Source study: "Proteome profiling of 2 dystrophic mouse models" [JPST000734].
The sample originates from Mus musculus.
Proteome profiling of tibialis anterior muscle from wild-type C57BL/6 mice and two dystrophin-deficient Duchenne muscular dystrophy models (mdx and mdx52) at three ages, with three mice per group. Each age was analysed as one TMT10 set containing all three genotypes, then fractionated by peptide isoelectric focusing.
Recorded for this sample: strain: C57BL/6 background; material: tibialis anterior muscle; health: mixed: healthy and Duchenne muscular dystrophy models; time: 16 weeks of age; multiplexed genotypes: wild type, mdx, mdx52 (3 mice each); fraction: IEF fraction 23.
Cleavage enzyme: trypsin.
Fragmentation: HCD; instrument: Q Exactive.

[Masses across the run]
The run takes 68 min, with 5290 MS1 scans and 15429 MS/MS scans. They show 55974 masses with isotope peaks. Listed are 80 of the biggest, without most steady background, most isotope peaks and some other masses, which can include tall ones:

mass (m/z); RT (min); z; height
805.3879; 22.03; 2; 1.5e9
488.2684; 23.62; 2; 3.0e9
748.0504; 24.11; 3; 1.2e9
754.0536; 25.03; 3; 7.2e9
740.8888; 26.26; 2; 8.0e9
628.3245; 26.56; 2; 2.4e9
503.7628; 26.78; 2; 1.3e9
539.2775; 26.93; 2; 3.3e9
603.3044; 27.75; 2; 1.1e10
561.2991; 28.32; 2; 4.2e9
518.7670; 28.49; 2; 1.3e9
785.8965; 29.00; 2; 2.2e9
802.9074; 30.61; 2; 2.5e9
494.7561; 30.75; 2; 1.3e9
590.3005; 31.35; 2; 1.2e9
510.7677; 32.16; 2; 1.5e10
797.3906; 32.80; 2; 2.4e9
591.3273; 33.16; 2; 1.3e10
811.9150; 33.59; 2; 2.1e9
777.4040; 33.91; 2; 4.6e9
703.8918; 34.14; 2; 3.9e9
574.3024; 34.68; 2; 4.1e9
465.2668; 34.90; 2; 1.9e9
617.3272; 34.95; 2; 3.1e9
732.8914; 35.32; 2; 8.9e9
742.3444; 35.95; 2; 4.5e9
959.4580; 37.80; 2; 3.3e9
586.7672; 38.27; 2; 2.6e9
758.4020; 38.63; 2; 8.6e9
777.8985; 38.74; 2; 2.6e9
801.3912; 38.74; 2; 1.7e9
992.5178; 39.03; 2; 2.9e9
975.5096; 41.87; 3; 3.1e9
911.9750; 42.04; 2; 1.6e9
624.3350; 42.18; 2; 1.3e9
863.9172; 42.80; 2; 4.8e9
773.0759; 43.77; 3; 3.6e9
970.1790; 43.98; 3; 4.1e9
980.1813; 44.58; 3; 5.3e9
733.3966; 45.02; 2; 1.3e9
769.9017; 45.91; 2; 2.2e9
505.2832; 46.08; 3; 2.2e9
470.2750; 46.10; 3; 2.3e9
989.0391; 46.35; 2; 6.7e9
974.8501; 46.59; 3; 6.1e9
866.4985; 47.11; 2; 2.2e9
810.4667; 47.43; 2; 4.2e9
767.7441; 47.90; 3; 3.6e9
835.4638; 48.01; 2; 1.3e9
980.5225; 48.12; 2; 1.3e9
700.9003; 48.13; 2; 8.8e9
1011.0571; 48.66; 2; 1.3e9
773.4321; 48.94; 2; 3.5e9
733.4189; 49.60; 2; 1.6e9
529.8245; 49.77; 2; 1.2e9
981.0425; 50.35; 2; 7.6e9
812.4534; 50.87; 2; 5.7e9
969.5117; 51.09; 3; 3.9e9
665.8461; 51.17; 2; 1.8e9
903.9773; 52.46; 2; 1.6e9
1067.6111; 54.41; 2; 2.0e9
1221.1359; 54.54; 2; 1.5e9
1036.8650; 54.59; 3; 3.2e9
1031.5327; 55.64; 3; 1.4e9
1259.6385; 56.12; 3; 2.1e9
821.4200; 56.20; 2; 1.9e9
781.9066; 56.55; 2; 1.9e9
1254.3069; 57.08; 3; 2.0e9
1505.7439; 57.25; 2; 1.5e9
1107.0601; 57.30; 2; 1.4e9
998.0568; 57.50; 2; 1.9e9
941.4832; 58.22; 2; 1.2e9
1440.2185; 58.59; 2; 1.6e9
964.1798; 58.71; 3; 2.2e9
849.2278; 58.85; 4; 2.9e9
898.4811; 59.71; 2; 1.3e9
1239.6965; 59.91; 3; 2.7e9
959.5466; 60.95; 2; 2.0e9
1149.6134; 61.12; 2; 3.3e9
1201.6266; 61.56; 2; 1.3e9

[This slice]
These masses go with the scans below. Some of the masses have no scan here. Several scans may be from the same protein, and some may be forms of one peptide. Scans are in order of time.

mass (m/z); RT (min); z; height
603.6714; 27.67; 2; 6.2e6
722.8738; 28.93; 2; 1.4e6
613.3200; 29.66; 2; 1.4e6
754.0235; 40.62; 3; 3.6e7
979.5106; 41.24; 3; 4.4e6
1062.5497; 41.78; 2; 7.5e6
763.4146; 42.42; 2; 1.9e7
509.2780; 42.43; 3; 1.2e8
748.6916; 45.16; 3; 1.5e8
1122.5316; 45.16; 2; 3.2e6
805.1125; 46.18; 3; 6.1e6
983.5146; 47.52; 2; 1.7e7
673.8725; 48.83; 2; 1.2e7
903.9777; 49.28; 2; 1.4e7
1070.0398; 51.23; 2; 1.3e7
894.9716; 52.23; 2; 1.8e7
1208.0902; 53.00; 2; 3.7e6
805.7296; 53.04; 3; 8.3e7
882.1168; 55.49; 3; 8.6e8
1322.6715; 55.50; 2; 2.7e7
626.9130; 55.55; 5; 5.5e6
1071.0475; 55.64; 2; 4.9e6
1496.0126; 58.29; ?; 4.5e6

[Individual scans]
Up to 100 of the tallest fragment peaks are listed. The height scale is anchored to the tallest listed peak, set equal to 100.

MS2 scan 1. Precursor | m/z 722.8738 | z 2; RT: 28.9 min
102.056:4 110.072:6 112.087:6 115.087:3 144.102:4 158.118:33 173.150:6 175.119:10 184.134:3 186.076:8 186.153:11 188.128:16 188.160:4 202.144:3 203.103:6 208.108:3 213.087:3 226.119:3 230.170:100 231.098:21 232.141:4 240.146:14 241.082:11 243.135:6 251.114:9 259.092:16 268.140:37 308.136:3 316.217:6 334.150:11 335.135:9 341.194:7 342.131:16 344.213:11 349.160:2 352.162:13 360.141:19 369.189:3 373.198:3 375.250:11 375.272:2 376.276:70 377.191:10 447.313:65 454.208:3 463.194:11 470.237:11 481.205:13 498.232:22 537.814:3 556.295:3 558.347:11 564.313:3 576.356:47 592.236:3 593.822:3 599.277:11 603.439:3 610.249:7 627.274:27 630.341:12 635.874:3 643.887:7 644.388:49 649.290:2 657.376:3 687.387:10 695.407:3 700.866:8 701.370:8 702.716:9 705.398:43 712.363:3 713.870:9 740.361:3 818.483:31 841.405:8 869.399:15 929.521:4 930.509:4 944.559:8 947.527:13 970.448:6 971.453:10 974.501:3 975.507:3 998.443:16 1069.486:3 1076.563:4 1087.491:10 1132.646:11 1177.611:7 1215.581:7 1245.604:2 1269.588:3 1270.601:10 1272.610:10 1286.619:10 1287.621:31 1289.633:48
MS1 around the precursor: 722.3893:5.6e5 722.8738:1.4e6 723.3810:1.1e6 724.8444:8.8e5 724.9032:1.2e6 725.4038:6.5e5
Match: (tmt)-TEELEEAK(tmt) and a potassium ion in place of a proton (+37.956 Da), position not fixed by the fragments
Estimated confidence: 90%
Competing matches: none
Source protein: Myosin-4 (Myh4, Q5SX39) (or a close relative)
Fragment assignments: 102.056 immonium E | 230.170 tag ion | 376.276 y1 | 447.313 y2 | 558.347 y3-H2O | 576.356 y3 | 687.387 y4-H2O | 705.398 y4 | 713.870 prec-H2O^2 | 818.483 y5 | 929.521 y6-H2O | 930.509 y6-NH3 | 947.527 y6

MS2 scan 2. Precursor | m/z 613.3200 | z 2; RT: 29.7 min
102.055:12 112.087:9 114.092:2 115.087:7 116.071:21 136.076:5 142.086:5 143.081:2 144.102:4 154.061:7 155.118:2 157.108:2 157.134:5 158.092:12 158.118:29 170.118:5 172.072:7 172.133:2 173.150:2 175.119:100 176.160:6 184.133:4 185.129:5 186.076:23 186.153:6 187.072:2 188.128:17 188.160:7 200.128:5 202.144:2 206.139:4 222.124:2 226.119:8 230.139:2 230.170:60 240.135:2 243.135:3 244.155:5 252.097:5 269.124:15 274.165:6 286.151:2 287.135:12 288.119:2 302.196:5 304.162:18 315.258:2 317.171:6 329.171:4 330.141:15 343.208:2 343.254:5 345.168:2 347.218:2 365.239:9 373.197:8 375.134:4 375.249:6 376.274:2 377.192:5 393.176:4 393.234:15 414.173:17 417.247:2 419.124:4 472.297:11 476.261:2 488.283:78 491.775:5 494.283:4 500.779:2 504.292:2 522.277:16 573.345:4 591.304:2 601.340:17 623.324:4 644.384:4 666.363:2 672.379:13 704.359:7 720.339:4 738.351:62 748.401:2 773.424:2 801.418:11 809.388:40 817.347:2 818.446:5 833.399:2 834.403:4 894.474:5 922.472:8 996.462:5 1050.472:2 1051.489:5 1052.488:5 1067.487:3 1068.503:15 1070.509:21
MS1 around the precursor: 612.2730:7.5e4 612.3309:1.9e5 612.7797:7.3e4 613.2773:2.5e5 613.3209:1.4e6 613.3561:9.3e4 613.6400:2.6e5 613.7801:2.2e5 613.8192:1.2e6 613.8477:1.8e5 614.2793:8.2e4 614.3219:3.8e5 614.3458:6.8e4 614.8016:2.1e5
Match: (tmt)-YETDAIQ(deam)R
Estimated confidence: 99%
Competing matches: none
Source protein: Myosin-4 (Myh4, Q5SX39) (or a close relative)
Fragment assignments: 102.055 immonium E | 112.087 immonium R-NH3 | 136.076 immonium Y | 157.108 y1-H2O | 157.134 AI-CO internal | 158.092 y1-NH3 | 175.119 y1 | 185.129 AI internal | 187.072 DA internal | 230.170 tag ion | 243.135 IQ(deam) internal | 286.151 y2-H2O | 287.135 y2-NH3 | 288.119 TDA internal | 304.162 y2 | 365.239 a1 | 393.234 b1 | 417.247 y3 | 488.283 y4 | 494.283 a2 | 522.277 b2 | 623.324 b3 | 704.359 y6 | 720.339 b4-H2O | 738.351 b4 | 809.388 b5 | 833.399 y7 | 894.474 a6 | 922.472 b6

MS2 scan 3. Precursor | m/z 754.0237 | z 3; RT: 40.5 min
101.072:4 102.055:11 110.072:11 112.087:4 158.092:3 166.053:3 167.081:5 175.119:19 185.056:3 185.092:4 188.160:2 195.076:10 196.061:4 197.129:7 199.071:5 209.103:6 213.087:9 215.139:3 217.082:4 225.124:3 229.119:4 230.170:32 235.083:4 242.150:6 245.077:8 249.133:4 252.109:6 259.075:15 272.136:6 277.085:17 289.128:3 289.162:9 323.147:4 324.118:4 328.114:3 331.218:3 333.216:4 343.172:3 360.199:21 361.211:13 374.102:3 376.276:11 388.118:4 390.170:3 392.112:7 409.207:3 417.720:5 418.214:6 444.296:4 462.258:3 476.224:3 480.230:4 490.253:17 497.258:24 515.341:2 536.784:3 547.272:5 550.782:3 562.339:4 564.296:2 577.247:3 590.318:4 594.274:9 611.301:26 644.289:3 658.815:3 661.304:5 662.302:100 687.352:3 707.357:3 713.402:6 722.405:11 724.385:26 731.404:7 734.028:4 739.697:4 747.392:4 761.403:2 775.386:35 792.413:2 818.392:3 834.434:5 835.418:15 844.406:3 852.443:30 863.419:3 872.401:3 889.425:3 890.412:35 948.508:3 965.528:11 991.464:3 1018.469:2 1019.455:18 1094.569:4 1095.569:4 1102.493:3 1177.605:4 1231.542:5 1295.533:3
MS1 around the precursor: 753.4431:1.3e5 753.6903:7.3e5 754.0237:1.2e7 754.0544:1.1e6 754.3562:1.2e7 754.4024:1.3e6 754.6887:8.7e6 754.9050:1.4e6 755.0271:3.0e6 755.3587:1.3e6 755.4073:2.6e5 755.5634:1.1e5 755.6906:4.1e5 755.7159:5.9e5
Match: (tmt)-MEGDLN(deam)EM(ox)EIQLNHANR
Estimated confidence: 98%
Competing matches: none
Source protein: Myosin-4 (Myh4, Q5SX39) (or a close relative)
Fragment assignments: 101.072 immonium Q | 102.055 immonium E | 110.072 immonium H | 112.087 immonium R-NH3 | 158.092 y1-NH3 | 175.119 y1 | 209.103 HA internal | 217.082 N(deam)E-CO internal | 229.119 DL internal | 230.170 tag ion | 242.150 IQ internal | 245.077 N(deam)E internal | 249.133 y4^2 | 252.109 NH internal | 259.075 EM(ox)-H2O internal | 272.136 y2-NH3 | 277.085 EM(ox) internal | 289.162 y2 | 323.147 NHA internal | 333.216 a1 | 343.172 y3-NH3 | 360.199 y3 | 361.211 b1 | 374.102 N(deam)EM(ox)-H2O internal | 390.170 M(ox)EI internal | 392.112 N(deam)EM(ox) internal | 418.214 y7-NH3^2 | 462.258 a2 | 480.230 y4-NH3 | 490.253 b2 | 497.258 y4 | 547.272 b3 | 594.274 y5-NH3 | 611.301 y5 | 644.289 b4-H2O | 662.302 b4 | 707.357 y6-NH3 | 724.385 y6 | 747.392 a5 | 775.386 b5 | 835.418 y7-NH3 | 852.443 y7 | 872.401 b6-H2O | 890.412 b6 | 948.508 y8-NH3 | 965.528 y8 | 991.464 a7 | 1019.455 b7 | 1094.569 y9 | 1095.569 y9 M+1 | 1102.493 b8-CH4SO | 1177.605 y10-CH4SO | 1231.542 b9-CH4SO | 1295.533 b9

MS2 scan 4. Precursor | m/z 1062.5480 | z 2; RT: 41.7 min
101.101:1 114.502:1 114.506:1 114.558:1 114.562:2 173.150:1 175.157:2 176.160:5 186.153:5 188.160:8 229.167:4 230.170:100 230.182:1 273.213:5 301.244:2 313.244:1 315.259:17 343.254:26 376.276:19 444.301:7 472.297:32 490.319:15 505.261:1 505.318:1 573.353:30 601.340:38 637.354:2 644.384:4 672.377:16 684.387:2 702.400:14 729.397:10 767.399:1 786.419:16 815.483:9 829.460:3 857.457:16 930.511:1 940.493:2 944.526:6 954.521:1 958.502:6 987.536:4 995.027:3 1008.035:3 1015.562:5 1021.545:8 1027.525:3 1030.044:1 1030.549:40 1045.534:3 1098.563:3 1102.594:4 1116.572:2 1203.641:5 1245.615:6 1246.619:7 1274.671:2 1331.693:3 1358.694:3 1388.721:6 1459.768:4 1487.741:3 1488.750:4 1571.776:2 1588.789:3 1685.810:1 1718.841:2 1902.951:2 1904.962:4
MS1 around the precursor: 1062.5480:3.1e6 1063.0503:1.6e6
Match: (tmt)-LEEAGGATSAQ(deam)IEM(ox)NK(tmt)
Estimated confidence: 99%
Competing matches: none
Source protein: Myosin-4 (Myh4, Q5SX39) (or a close relative)
Fragment assignments: 230.170 tag ion | 315.259 a1 | 343.254 b1 | 376.276 y1 | 444.301 a2 | 472.297 b2 | 490.319 y2 | 573.353 y3-CH4SO | 601.340 b3 | 637.354 y3 | 644.384 a4 | 672.377 b4 | 702.400 y4-CH4SO | 729.397 b5 | 786.419 b6 | 815.483 y5-CH4SO | 829.460 a7 | 857.457 b7 | 930.511 a8 | 940.493 b8-H2O | 944.526 y6-CH4SO | 958.502 b8 | 1015.562 y7-CH4SO | 1027.525 b9-H2O | 1030.549 prec-CH4SO^2 | 1045.534 b9 | 1098.563 b10-H2O | 1102.594 y8-CH4SO | 1116.572 b10 | 1203.641 y9-CH4SO | 1245.615 b11 | 1246.619 b11 M+1 | 1274.671 y10-CH4SO | 1331.693 y11-CH4SO | 1358.694 b12 | 1388.721 y12-CH4SO | 1459.768 y13-CH4SO | 1487.741 b13 | 1488.750 b13 M+1

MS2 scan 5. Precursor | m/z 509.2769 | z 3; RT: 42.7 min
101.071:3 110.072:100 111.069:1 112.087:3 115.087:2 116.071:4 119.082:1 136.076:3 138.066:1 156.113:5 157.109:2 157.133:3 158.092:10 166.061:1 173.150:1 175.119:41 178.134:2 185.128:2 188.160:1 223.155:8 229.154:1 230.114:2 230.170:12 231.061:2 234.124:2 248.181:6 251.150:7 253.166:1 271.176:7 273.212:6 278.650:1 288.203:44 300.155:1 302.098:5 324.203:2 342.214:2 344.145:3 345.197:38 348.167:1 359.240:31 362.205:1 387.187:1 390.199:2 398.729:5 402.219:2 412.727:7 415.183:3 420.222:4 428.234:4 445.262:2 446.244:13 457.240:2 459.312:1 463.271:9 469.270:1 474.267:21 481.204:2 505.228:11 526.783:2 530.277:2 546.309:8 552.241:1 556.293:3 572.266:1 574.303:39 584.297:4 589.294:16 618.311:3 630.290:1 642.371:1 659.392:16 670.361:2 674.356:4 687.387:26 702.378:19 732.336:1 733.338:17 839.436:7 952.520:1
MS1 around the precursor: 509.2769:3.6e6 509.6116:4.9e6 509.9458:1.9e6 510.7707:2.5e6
Match: (tmt)-DTQLHLDDALR
Estimated confidence: 99%
Competing matches: none
Source protein: Myosin-4 (Myh4, Q5SX39) (or a close relative)
Fragment assignments: 101.071 immonium Q | 110.072 immonium H | 112.087 immonium R-NH3 | 157.109 y1-H2O | 157.133 AL-CO internal | 158.092 y1-NH3 | 175.119 y1 | 185.128 AL internal | 223.155 LH-CO internal | 230.114 TQ internal | 230.170 tag ion | 231.061 DD internal | 251.150 LH internal | 271.176 y2-NH3 | 288.203 y2 | 300.155 DAL internal | 302.098 DDA internal | 342.214 y3-NH3 | 344.145 LDD internal | 345.197 b1 | 359.240 y3 | 412.727 b5^2 | 415.183 LDDA internal | 420.222 y7^2 | 428.234 b2-H2O | 446.244 b2 | 457.240 y4-NH3 | 469.270 b6^2 | 474.267 y4 | 481.204 HLDD internal | 526.783 b7^2 | 546.309 a3 | 556.293 b3-H2O | 572.266 y5-NH3 | 574.303 b3 | 584.297 b8^2 | 589.294 y5 | 659.392 a4 | 670.361 b4-NH3 | 687.387 b4 | 702.378 y6 | 839.436 y7 | 952.520 y8

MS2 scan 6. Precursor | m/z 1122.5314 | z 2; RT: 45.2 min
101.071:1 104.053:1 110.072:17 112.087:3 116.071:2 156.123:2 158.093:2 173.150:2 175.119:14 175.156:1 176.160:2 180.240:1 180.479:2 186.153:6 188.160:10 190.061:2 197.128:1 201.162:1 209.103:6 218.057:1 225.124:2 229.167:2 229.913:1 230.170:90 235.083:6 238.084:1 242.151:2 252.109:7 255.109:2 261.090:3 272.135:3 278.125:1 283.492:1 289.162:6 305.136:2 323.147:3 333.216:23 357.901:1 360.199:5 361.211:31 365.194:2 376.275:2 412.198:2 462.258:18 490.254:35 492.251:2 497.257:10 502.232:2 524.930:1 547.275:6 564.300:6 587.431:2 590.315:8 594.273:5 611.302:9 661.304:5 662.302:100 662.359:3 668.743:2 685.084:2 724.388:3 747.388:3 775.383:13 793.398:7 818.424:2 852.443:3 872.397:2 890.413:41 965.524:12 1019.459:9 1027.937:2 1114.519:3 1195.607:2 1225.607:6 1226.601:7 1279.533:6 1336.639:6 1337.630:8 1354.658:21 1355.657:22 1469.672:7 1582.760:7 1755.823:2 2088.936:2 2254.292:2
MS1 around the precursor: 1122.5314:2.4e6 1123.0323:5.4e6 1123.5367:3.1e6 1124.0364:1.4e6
Against scan 3, this peptide measures about 16.00 Da lighter. Shared peaks include that scan's y1, y2, y3, y4, y5, y6, y7 and y8. Moved by the same mass: scan 3's b9 to 1279.533.
Match: (tmt)-MEGDLN(deam)EMEIQLNHANR
Estimated confidence: 99%
Competing matches: none
Source protein: Myosin-4 (Myh4, Q5SX39) (or a close relative)
Fragment assignments: 101.071 immonium Q | 104.053 immonium M | 110.072 immonium H | 112.087 immonium R-NH3 | 158.093 y1-NH3 | 175.119 y1 | 209.103 HA internal | 230.170 tag ion | 242.151 IQ internal | 252.109 NH internal | 261.090 EM internal | 272.135 y2-NH3 | 289.162 y2 | 323.147 NHA internal | 333.216 a1 | 360.199 y3 | 361.211 b1 | 365.194 LNH internal | 462.258 a2 | 490.254 b2 | 497.257 y4 | 502.232 MEIQ internal | 547.275 b3 | 594.273 y5-NH3 | 611.302 y5 | 662.302 b4 | 724.388 y6 | 747.388 a5 | 775.383 b5 | 852.443 y7 | 872.397 b6-H2O | 890.413 b6 | 965.524 y8 | 1019.459 b7 | 1225.607 y10 | 1226.601 y10 M+1 | 1279.533 b9 | 1336.639 y11-H2O | 1337.630 y11-NH3 | 1354.658 y11 | 1355.657 y11 M+1 | 1469.672 y12 | 1582.760 y13

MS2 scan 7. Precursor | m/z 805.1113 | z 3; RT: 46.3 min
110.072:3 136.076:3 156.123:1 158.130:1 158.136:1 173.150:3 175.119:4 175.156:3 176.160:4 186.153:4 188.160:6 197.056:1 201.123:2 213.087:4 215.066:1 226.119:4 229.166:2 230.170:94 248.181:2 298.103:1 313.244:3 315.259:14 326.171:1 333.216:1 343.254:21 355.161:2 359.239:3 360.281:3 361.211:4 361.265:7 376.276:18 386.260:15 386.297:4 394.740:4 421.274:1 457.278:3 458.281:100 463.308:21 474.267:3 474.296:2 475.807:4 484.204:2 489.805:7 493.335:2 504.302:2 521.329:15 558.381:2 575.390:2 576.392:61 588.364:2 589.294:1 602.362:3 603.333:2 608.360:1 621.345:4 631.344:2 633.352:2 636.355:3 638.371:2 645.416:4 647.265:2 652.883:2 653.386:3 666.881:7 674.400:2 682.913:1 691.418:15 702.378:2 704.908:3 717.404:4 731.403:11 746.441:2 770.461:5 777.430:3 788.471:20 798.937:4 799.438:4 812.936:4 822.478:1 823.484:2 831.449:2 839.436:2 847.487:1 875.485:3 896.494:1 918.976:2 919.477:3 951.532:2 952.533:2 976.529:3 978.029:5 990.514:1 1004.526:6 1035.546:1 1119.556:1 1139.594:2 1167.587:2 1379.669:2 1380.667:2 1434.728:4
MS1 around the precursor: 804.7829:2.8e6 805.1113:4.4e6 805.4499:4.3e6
Against scan 5, this peptide measures about 887.50 Da heavier. Shared peaks include scan 5's y1, y3, y4, y5, y6 and y7.
Match: (tmt)-TQGMLK(tmt)DTQLHLDDALR
Estimated confidence: 75%
Competing matches: (tmt)-ETDK(tmt)NISEAFEDLSK(tmt) (5%)
Source protein: Myosin-4 (Myh4, Q5SX39), if the peptide is right
Fragment assignments (best match): 110.072 immonium H | 175.119 y1 | 230.170 tag ion | 359.239 y3 | 474.267 y4 | 589.294 y5 | 633.352 y14^3 | 702.378 y6 | 799.438 prec-NH3^3 | 839.436 y7 | 875.485 y13-NH3^2 | 978.029 y15^2

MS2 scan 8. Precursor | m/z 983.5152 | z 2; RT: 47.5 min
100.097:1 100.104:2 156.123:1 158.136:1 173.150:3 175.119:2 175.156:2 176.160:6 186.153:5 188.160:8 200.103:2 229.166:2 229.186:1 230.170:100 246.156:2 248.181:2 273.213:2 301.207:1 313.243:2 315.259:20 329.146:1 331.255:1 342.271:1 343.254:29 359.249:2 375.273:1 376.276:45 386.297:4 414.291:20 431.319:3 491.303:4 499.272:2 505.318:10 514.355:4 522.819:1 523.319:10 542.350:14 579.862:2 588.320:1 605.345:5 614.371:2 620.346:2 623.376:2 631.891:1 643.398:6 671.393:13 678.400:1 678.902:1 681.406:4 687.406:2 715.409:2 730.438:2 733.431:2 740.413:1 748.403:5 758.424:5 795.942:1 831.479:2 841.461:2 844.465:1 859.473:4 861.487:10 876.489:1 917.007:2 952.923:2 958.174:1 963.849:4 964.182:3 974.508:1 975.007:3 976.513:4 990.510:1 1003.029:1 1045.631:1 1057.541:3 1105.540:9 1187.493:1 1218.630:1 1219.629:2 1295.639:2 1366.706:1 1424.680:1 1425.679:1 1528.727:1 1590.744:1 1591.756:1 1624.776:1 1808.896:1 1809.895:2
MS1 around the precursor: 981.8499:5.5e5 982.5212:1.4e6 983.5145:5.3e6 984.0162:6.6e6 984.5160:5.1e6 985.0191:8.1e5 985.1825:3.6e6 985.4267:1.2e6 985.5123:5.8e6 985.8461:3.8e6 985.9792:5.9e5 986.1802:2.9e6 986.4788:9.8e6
Match: (tmt)-LAQESTMDIE(me)NDK(tmt)
Estimated confidence: 90%
Competing matches: none
Source protein: Myosin-4 (Myh4, Q5SX39) (or a close relative)
Fragment assignments: 200.103 AQ internal | 230.170 tag ion | 315.259 a1 | 329.146 AQE internal | 343.254 b1 | 359.249 y1-NH3 | 376.276 y1 | 386.297 a2 | 414.291 b2 | 491.303 y2 | 514.355 a3 | 542.350 b3 | 588.320 y3-NH3 | 605.345 y3 | 643.398 a4 | 671.393 b4 | 740.413 b5-H2O | 748.403 y4 | 758.424 b5 | 831.479 a6 | 841.461 b6-H2O | 844.465 y5-NH3 | 859.473 b6 | 861.487 y5 | 974.508 prec-H2O^2 | 975.007 prec-NH3^2 | 976.513 y6 | 990.510 b7 | 1105.540 b8 | 1218.630 b9 | 1219.629 b9 M+1 | 1295.639 y9 | 1424.680 y10 | 1425.679 y10 M+1 | 1590.744 b12 | 1591.756 b12 M+1

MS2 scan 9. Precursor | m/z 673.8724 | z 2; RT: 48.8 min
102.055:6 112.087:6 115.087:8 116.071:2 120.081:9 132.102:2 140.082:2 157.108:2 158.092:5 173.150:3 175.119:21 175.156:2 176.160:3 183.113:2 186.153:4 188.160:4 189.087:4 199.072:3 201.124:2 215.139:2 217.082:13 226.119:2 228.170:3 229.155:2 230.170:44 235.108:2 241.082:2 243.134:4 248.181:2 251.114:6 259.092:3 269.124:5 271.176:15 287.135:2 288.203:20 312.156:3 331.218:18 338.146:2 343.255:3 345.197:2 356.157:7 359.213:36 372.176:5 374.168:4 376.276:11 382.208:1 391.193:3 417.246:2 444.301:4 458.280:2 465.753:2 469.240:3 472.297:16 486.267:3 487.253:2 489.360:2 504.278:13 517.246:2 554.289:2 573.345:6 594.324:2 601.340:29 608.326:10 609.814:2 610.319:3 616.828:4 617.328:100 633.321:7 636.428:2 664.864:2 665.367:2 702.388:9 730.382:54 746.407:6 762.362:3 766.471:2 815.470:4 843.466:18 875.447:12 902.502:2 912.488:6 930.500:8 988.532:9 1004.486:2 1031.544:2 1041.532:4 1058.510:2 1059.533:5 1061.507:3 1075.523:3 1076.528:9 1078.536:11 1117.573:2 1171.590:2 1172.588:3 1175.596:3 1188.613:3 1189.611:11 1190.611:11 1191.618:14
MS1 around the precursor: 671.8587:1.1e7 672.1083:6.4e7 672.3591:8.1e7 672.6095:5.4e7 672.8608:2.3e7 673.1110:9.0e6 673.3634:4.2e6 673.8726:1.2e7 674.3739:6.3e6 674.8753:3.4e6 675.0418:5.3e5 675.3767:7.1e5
Match: (tmt)-ELEELSERL
Estimated confidence: 50%
Competing matches: (tmt)-ELEEISERL (50%)
Source protein: Myosin-4 (Myh4, Q5SX39) (or a close relative)
Fragment assignments (best match): 102.055 immonium E | 112.087 immonium R-NH3 | 132.102 y1 | 183.113 LS-H2O internal | 189.087 SE-CO internal | 199.072 SE-H2O internal | 201.124 LS internal | 215.139 LE-CO internal | 217.082 SE internal | 230.170 tag ion | 241.082 EE-H2O internal | 243.134 LE internal | 259.092 EE internal | 271.176 y2-NH3 | 288.203 y2 | 331.218 a1 | 359.213 b1 | 372.176 LEE internal | 417.246 y3 | 444.301 a2 | 472.297 b2 | 486.267 y4-H2O | 487.253 y4-NH3 | 504.278 y4 | 573.345 a3 | 601.340 b3 | 608.326 b8^2 | 664.864 prec-H2O^2 | 665.367 prec-H2O^2 M+1 | 702.388 a4 | 730.382 b4 | 746.407 y6 | 815.470 a5 | 843.466 b5 | 875.447 y7 | 902.502 a6 | 912.488 b6-H2O | 930.500 b6 | 988.532 y8 | 1031.544 a7 | 1041.532 b7-H2O | 1059.533 b7

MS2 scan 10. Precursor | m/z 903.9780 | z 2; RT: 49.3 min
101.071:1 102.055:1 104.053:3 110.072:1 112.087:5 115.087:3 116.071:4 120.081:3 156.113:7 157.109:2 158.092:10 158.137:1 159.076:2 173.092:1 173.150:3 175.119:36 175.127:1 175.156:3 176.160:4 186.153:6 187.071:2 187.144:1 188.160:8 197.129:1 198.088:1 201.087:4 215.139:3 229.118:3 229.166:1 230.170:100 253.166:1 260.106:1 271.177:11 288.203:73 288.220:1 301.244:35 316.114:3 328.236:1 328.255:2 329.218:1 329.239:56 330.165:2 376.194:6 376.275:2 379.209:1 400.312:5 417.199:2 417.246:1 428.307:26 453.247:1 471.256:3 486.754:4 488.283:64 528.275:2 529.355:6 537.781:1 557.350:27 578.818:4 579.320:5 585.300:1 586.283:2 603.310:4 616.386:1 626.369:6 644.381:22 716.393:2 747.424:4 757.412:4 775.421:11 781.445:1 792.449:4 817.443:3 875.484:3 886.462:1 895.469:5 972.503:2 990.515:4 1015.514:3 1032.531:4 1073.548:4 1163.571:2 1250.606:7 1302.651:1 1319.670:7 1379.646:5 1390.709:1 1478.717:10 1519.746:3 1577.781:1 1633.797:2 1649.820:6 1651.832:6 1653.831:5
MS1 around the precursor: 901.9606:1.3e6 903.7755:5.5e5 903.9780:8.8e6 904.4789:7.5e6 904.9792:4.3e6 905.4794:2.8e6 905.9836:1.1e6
Match: (tmt)-VVESMQSTLDAEIR
Estimated confidence: 99%
Competing matches: none
Source protein: Myosin-4 (Myh4, Q5SX39) (or a close relative)
Fragment assignments: 101.071 immonium Q | 102.055 immonium E | 104.053 immonium M | 112.087 immonium R-NH3 | 157.109 y1-H2O | 158.092 y1-NH3 | 159.076 DA-CO internal | 173.092 AE-CO internal | 175.119 y1 | 187.071 DA internal | 187.144 TL-CO internal | 197.129 TL-H2O internal | 201.087 AE internal | 215.139 TL internal | 229.118 VE internal | 230.170 tag ion | 260.106 MQ internal | 271.177 y2-NH3 | 288.203 y2 | 301.244 a1 | 316.114 DAE internal | 329.239 b1 | 330.165 TLD internal | 400.312 a2 | 417.199 STLD internal | 417.246 y3 | 428.307 b2 | 471.256 y4-NH3 | 488.283 y4 | 529.355 a3 | 557.350 b3 | 585.300 y5-H2O | 586.283 y5-NH3 | 603.310 y5 | 616.386 a4 | 626.369 b4-H2O | 644.381 b4 | 716.393 y6 | 747.424 a5 | 757.412 b5-H2O | 775.421 b5 | 817.443 y7 | 886.462 b6-NH3 | 895.469 prec-NH3^2 | 972.503 b7-H2O | 990.515 b7 | 1015.514 y9-NH3 | 1032.531 y9 | 1073.548 b8-H2O | 1163.571 y10 | 1250.606 y11 | 1302.651 b10-NH3 | 1319.670 b10 | 1379.646 y12 | 1390.709 b11 | 1478.717 y13 | 1519.746 b12

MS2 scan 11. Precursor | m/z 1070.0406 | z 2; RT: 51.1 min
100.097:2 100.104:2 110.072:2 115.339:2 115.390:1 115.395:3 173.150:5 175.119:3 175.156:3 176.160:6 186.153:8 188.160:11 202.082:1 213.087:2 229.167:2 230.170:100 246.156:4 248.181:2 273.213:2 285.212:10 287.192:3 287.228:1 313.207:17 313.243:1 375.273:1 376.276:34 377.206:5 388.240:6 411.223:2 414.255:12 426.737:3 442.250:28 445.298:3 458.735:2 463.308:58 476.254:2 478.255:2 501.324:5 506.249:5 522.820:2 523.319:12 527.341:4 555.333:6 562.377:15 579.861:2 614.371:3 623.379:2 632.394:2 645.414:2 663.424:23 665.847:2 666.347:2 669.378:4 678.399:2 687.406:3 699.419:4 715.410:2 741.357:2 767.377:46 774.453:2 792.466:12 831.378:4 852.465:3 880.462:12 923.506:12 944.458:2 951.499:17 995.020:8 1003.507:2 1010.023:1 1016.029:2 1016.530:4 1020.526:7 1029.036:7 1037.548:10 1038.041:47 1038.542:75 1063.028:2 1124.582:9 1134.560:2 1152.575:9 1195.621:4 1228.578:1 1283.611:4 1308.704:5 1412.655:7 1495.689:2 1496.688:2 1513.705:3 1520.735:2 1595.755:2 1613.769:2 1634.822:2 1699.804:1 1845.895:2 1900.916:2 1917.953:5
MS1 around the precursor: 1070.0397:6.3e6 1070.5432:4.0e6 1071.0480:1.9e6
Match: (tmt)-M(ox)EID(-h2o)DLASNMETVSK(tmt)
Estimated confidence: 45%
Competing matches: (tmt)-M(ox)EIDD(-h2o)LASNMETVSK(tmt) (45%)
Source protein: Myosin-4 (Myh4, Q5SX39)
Fragment assignments (best match): 230.170 tag ion | 376.276 y1 | 377.206 b1 | 442.250 b2-CH4SO | 445.298 y2-H2O | 463.308 y2 | 478.255 a2 | 506.249 b2 | 555.333 b3-CH4SO | 562.377 y3 | 645.414 y4-H2O | 663.424 y4 | 767.377 b5-CH4SO | 774.453 y5-H2O | 792.466 y5 | 831.378 b5 | 880.462 b6-CH4SO | 923.506 y6 | 944.458 b6 | 951.499 b7-CH4SO | 1020.526 y7-NH3 | 1037.548 y7 | 1038.041 prec-CH4SO^2 | 1038.542 prec-CH4SO^2 M+1 | 1124.582 y8 | 1152.575 b9-CH4SO | 1195.621 y9 | 1283.611 b10-CH4SO | 1308.704 y10 | 1412.655 b11-CH4SO | 1513.705 b12-CH4SO | 1520.735 y12 | 1699.804 b14-CH4SO

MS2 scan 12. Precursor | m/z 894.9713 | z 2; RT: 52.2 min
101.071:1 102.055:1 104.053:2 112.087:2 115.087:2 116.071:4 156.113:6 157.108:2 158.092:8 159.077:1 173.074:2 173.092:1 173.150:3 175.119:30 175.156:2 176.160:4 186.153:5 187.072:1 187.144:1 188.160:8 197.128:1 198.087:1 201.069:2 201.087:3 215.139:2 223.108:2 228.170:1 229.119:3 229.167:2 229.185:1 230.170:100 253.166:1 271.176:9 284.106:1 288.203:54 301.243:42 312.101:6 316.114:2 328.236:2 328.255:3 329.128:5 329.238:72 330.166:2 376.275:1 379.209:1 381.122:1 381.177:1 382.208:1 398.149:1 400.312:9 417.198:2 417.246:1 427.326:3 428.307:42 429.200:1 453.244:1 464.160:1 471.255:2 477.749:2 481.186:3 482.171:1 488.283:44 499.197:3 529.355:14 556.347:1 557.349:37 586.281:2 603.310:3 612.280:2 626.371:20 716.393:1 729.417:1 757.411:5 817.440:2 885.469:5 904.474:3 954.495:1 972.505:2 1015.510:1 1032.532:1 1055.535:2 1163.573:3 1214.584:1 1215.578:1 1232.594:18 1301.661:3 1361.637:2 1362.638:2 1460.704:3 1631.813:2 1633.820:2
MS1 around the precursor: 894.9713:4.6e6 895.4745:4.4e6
Against scan 10, the neutral mass is about 18.01 Da lighter. Shared peaks include that scan's y2, y3, y4, y5, y6, y7, y9 and y10. Moved by the same mass: scan 10's b4 to 626.371, b5 to 757.411, b7 to 972.505, b10 to 1301.661, y11 to 1232.594.
Match: (tmt)-VVES(-h2o)MQSTLDAEIR
Estimated confidence: 90%
Competing matches: none
Source protein: Myosin-4 (Myh4, Q5SX39) (or a close relative)
Fragment assignments: 101.071 immonium Q | 102.055 immonium E | 104.053 immonium M | 112.087 immonium R-NH3 | 157.108 y1-H2O | 158.092 y1-NH3 | 159.077 DA-CO internal | 173.074 S(-h2o)M-CO internal | 173.092 AE-CO internal | 175.119 y1 | 187.072 DA internal | 187.144 TL-CO internal | 197.128 TL-H2O internal | 201.069 S(-h2o)M internal | 201.087 AE internal | 215.139 TL internal | 229.119 VE internal | 230.170 tag ion | 271.176 y2-NH3 | 288.203 y2 | 301.243 a1 | 316.114 DAE internal | 329.128 S(-h2o)MQ internal | 329.238 b1 | 330.166 TLD internal | 400.312 a2 | 417.198 STLD internal | 417.246 y3 | 428.307 b2 | 429.200 LDAE internal | 471.255 y4-NH3 | 488.283 y4 | 529.355 a3 | 557.349 b3 | 586.281 y5-NH3 | 603.310 y5 | 626.371 b4 | 716.393 y6 | 729.417 a5 | 757.411 b5 | 817.440 y7 | 885.469 b6 | 904.474 y8 | 954.495 b7-H2O | 972.505 b7 | 1015.510 y9-NH3 | 1032.532 y9 | 1055.535 b8-H2O | 1163.573 y10 | 1214.584 y11-H2O | 1215.578 y11-H2O M+1 | 1232.594 y11 | 1301.661 b10 | 1361.637 y12 | 1362.638 y12 M+1 | 1460.704 y13

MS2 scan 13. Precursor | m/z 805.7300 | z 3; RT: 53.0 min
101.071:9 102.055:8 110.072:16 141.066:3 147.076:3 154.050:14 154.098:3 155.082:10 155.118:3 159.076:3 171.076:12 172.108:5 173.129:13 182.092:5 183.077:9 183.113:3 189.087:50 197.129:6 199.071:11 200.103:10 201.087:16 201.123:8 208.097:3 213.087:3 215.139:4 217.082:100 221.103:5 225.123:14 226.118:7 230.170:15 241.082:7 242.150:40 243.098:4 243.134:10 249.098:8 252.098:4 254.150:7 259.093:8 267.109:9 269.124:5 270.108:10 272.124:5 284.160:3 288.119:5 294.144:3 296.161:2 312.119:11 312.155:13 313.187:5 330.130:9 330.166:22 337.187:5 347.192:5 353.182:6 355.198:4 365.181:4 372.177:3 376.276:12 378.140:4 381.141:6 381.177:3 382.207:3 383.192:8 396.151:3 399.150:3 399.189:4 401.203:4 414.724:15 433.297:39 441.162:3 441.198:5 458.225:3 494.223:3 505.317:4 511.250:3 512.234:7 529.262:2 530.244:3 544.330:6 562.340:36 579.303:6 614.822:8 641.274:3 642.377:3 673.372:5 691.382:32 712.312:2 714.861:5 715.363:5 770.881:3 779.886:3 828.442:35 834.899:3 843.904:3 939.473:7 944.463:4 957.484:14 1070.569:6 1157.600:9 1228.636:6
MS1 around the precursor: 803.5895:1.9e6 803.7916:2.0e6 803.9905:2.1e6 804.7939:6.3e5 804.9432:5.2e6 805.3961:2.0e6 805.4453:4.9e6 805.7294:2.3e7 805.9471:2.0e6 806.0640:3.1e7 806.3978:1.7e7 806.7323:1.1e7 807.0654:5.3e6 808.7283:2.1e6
Match: SELQASLEEAEASLEHEEGK(tmt)
Estimated confidence: 99%
Competing matches: none
Source protein: Myosin-4 (Myh4, Q5SX39)
Fragment assignments: 101.071 immonium Q | 102.055 immonium E | 110.072 immonium H | 141.066 AS-H2O internal | 159.076 AS internal | 172.108 QA-CO internal | 173.129 SL-CO internal | 183.077 EA-H2O internal | 183.113 SL-H2O internal | 189.087 a2 | 199.071 b2-H2O | 200.103 QA internal | 201.087 EA internal | 201.123 SL internal | 215.139 EL-CO internal | 217.082 b2 | 225.123 EL-H2O internal | 230.170 tag ion | 241.082 EE-H2O internal | 242.150 LQ internal | 243.134 EL internal | 249.098 EH-H2O internal | 259.093 EE internal | 267.109 EH internal | 270.108 EAS-H2O internal | 272.124 AEA internal | 288.119 EAS internal | 312.119 EEA-H2O internal | 312.155 b3-H2O | 313.187 LQA internal | 330.130 EEA internal | 330.166 b3 | 337.187 y4-H2O^2 | 372.177 LEE internal | 376.276 y1 | 378.140 EHE-H2O internal | 396.151 EHE internal | 401.203 ASLE internal | 414.724 y5^2 | 433.297 y2 | 441.198 b4-NH3 | 458.225 b4 | 511.250 b5-H2O | 512.234 b5-NH3 | 529.262 b5 | 544.330 y3-H2O | 562.340 y3 | 579.303 y8^2 | 614.822 y9^2 | 673.372 y4-H2O | 691.382 y4 | 714.861 y11^2 | 715.363 y11^2 M+1 | 828.442 y5 | 834.899 y13-H2O^2 | 843.904 y13^2 | 939.473 y6-H2O | 957.484 y6 | 1070.569 y7 | 1157.600 y8 | 1228.636 y9

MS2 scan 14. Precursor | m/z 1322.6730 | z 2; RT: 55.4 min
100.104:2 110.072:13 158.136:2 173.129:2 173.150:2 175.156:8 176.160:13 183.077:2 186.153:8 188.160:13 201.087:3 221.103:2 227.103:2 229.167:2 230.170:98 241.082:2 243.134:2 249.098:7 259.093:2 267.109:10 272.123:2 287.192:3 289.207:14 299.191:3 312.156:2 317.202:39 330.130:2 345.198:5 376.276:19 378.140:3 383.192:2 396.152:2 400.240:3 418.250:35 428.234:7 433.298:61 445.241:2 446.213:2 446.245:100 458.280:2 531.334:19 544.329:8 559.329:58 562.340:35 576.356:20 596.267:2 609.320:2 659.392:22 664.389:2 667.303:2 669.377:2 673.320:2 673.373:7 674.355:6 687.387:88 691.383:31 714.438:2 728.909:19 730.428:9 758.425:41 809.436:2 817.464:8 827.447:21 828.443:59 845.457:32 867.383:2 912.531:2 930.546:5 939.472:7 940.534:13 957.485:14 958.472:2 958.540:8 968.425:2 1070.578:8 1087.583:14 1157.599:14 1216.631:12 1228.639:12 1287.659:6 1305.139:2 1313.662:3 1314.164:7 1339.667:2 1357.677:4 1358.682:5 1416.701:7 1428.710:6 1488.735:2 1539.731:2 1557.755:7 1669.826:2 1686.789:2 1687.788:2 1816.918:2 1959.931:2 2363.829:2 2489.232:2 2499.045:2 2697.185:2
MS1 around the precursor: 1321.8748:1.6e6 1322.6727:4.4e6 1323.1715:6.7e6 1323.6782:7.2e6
Against scan 13, this peptide measures about 229.16 Da heavier. The peaks in common include scan 13's y2, y3, y4, y5, y6, y7, y8 and y9. Shifted by that mass: scan 13's b2 to 446.245, b3 to 559.329, b4 to 687.387, b5 to 758.425.
Match: (tmt)-SELQASLEEAEASLEHEEGK(tmt)
Estimated confidence: 99%
Competing matches: none
Source protein: Myosin-4 (Myh4, Q5SX39)
Fragment assignments: 110.072 immonium H | 183.077 EA-H2O internal | 201.087 EA internal | 230.170 tag ion | 241.082 EE-H2O internal | 243.134 EL internal | 249.098 EH-H2O internal | 259.093 EE internal | 267.109 EH internal | 272.123 AEA internal | 289.207 a1 | 317.202 b1 | 330.130 EEA internal | 376.276 y1 | 378.140 EHE-H2O internal | 396.152 EHE internal | 418.250 a2 | 428.234 b2-H2O | 433.298 y2 | 446.245 b2 | 531.334 a3 | 544.329 y3-H2O | 559.329 b3 | 562.340 y3 | 659.392 a4 | 669.377 b4-H2O | 673.373 y4-H2O | 674.355 y4-NH3 | 687.387 b4 | 691.383 y4 | 730.428 a5 | 758.425 b5 | 817.464 a6 | 827.447 b6-H2O | 828.443 y5 | 845.457 b6 | 930.546 a7 | 939.472 y6-H2O | 940.534 b7-H2O | 957.485 y6 | 958.540 b7 | 1070.578 y7 | 1087.583 b8 | 1157.599 y8 | 1216.631 b9 | 1228.639 y9 | 1287.659 b10 | 1313.662 prec-H2O^2 | 1314.164 prec-NH3^2 | 1339.667 y10-H2O | 1357.677 y10 | 1358.682 y10 M+1 | 1416.701 b11 | 1428.710 y11 | 1557.755 y12 | 1686.789 y13 | 1687.788 y13 M+1

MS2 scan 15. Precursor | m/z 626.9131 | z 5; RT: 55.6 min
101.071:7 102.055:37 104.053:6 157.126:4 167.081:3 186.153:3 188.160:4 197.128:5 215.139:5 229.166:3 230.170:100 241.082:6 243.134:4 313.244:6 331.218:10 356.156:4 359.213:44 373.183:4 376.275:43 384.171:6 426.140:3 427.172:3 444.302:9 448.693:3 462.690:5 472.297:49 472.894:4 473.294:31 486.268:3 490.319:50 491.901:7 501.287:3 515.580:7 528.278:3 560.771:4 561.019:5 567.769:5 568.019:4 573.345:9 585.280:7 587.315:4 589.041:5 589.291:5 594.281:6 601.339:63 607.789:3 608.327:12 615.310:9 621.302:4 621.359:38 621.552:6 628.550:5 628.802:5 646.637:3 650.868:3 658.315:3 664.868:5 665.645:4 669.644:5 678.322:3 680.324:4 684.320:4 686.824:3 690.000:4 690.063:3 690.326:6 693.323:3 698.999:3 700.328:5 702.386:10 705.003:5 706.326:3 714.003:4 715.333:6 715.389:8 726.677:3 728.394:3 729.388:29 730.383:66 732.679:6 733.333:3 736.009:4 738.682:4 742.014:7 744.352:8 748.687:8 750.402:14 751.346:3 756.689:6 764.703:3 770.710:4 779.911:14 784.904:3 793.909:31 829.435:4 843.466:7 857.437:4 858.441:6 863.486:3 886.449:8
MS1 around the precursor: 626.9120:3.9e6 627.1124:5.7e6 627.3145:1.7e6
Match: unassigned

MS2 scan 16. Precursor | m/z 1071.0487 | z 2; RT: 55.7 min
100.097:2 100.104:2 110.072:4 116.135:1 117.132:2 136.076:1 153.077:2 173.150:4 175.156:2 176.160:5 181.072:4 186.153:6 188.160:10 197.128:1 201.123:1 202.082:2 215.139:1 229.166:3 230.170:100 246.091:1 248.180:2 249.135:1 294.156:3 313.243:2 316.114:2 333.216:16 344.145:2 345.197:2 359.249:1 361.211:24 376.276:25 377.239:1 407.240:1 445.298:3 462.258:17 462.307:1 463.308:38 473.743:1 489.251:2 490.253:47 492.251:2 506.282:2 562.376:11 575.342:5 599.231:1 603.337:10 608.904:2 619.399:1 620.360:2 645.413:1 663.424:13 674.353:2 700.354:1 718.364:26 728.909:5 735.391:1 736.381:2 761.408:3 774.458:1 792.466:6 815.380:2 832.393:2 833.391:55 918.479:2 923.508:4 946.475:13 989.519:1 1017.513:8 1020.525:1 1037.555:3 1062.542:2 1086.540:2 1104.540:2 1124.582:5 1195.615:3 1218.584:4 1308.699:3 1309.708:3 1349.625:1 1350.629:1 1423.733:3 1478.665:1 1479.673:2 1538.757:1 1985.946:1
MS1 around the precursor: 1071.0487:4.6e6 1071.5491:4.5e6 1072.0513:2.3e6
Match: (tmt)-MEIDDLASNMETVSK(tmt)
Estimated confidence: 99%
Competing matches: none
Source protein: Myosin-4 (Myh4, Q5SX39)
Fragment assignments: 201.123 TV internal | 202.082 SN internal | 230.170 tag ion | 246.091 NM internal | 333.216 a1 | 344.145 IDD internal | 359.249 y1-NH3 | 361.211 b1 | 376.276 y1 | 445.298 y2-H2O | 462.258 a2 | 463.308 y2 | 490.253 b2 | 562.376 y3 | 575.342 a3 | 603.337 b3 | 645.413 y4-H2O | 663.424 y4 | 700.354 b4-H2O | 718.364 b4 | 774.458 y5-H2O | 792.466 y5 | 815.380 b5-H2O | 833.391 b5 | 918.479 a6 | 923.508 y6 | 946.475 b6 | 989.519 a7 | 1017.513 b7 | 1020.525 y7-NH3 | 1037.555 y7 | 1062.542 prec-NH3^2 | 1086.540 b8-H2O | 1104.540 b8 | 1124.582 y8 | 1195.615 y9 | 1218.584 b9 | 1308.699 y10 | 1309.708 y10 M+1 | 1349.625 b10 | 1350.629 b10 M+1 | 1423.733 y11 | 1478.665 b11 | 1479.673 b11 M+1 | 1538.757 y12

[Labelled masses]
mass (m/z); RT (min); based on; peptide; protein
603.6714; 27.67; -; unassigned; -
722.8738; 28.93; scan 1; (tmt)-TEELEEAK(tmt) with a potassium ion in place of a proton (+37.956 Da) (unlocalised); Myh4 (or a close relative)
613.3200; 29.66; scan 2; (tmt)-YETDAIQ(deam)R; Myh4 (or a close relative)
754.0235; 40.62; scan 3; (tmt)-MEGDLN(deam)EM(ox)EIQLNHANR; Myh4 (or a close relative)
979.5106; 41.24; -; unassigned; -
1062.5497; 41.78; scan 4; (tmt)-LEEAGGATSAQ(deam)IEM(ox)NK(tmt); Myh4 (or a close relative)
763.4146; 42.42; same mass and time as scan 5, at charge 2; (tmt)-DTQLHLDDALR; Myh4 (or a close relative)
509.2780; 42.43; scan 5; (tmt)-DTQLHLDDALR; Myh4 (or a close relative)
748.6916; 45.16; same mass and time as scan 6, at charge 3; (tmt)-MEGDLN(deam)EMEIQLNHANR; Myh4 (or a close relative)
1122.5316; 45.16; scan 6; (tmt)-MEGDLN(deam)EMEIQLNHANR; Myh4 (or a close relative)
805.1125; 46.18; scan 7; (tmt)-TQGMLK(tmt)DTQLHLDDALR (uncertain); Myh4, if the peptide is right
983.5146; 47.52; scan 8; (tmt)-LAQESTMDIE(me)NDK(tmt); Myh4 (or a close relative)
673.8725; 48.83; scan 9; (tmt)-ELEELSERL (I or L uncertain); Myh4 (or a close relative)
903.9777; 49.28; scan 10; (tmt)-VVESMQSTLDAEIR; Myh4 (or a close relative)
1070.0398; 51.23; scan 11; (tmt)-M(ox)EID(-h2o)DLASNMETVSK(tmt) (site uncertain); Myh4
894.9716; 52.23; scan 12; (tmt)-VVES(-h2o)MQSTLDAEIR; Myh4 (or a close relative)
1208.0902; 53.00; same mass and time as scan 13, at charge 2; SELQASLEEAEASLEHEEGK(tmt); Myh4
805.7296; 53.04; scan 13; SELQASLEEAEASLEHEEGK(tmt); Myh4
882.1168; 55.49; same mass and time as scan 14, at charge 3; (tmt)-SELQASLEEAEASLEHEEGK(tmt); Myh4
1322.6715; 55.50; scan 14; (tmt)-SELQASLEEAEASLEHEEGK(tmt); Myh4
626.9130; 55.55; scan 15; unassigned; -
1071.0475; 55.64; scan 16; (tmt)-MEIDDLASNMETVSK(tmt); Myh4
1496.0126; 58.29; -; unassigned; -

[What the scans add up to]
- Scans 1, 2, 3, 4, 5, 6, 8, 9, 10, 11, 12, 13, 14 and 16: 10 peptides of Myosin-4 (Myh4, Q5SX39). These scans cover residues 1065-1077, 1146-1169, 1230-1244, 1379-1394, 1542-1561, 1597-1610, 1622-1638 and 1656-1666 of its 1939 residues. 8 of the peptides could also come from a close relative. Scan 7 may belong here too.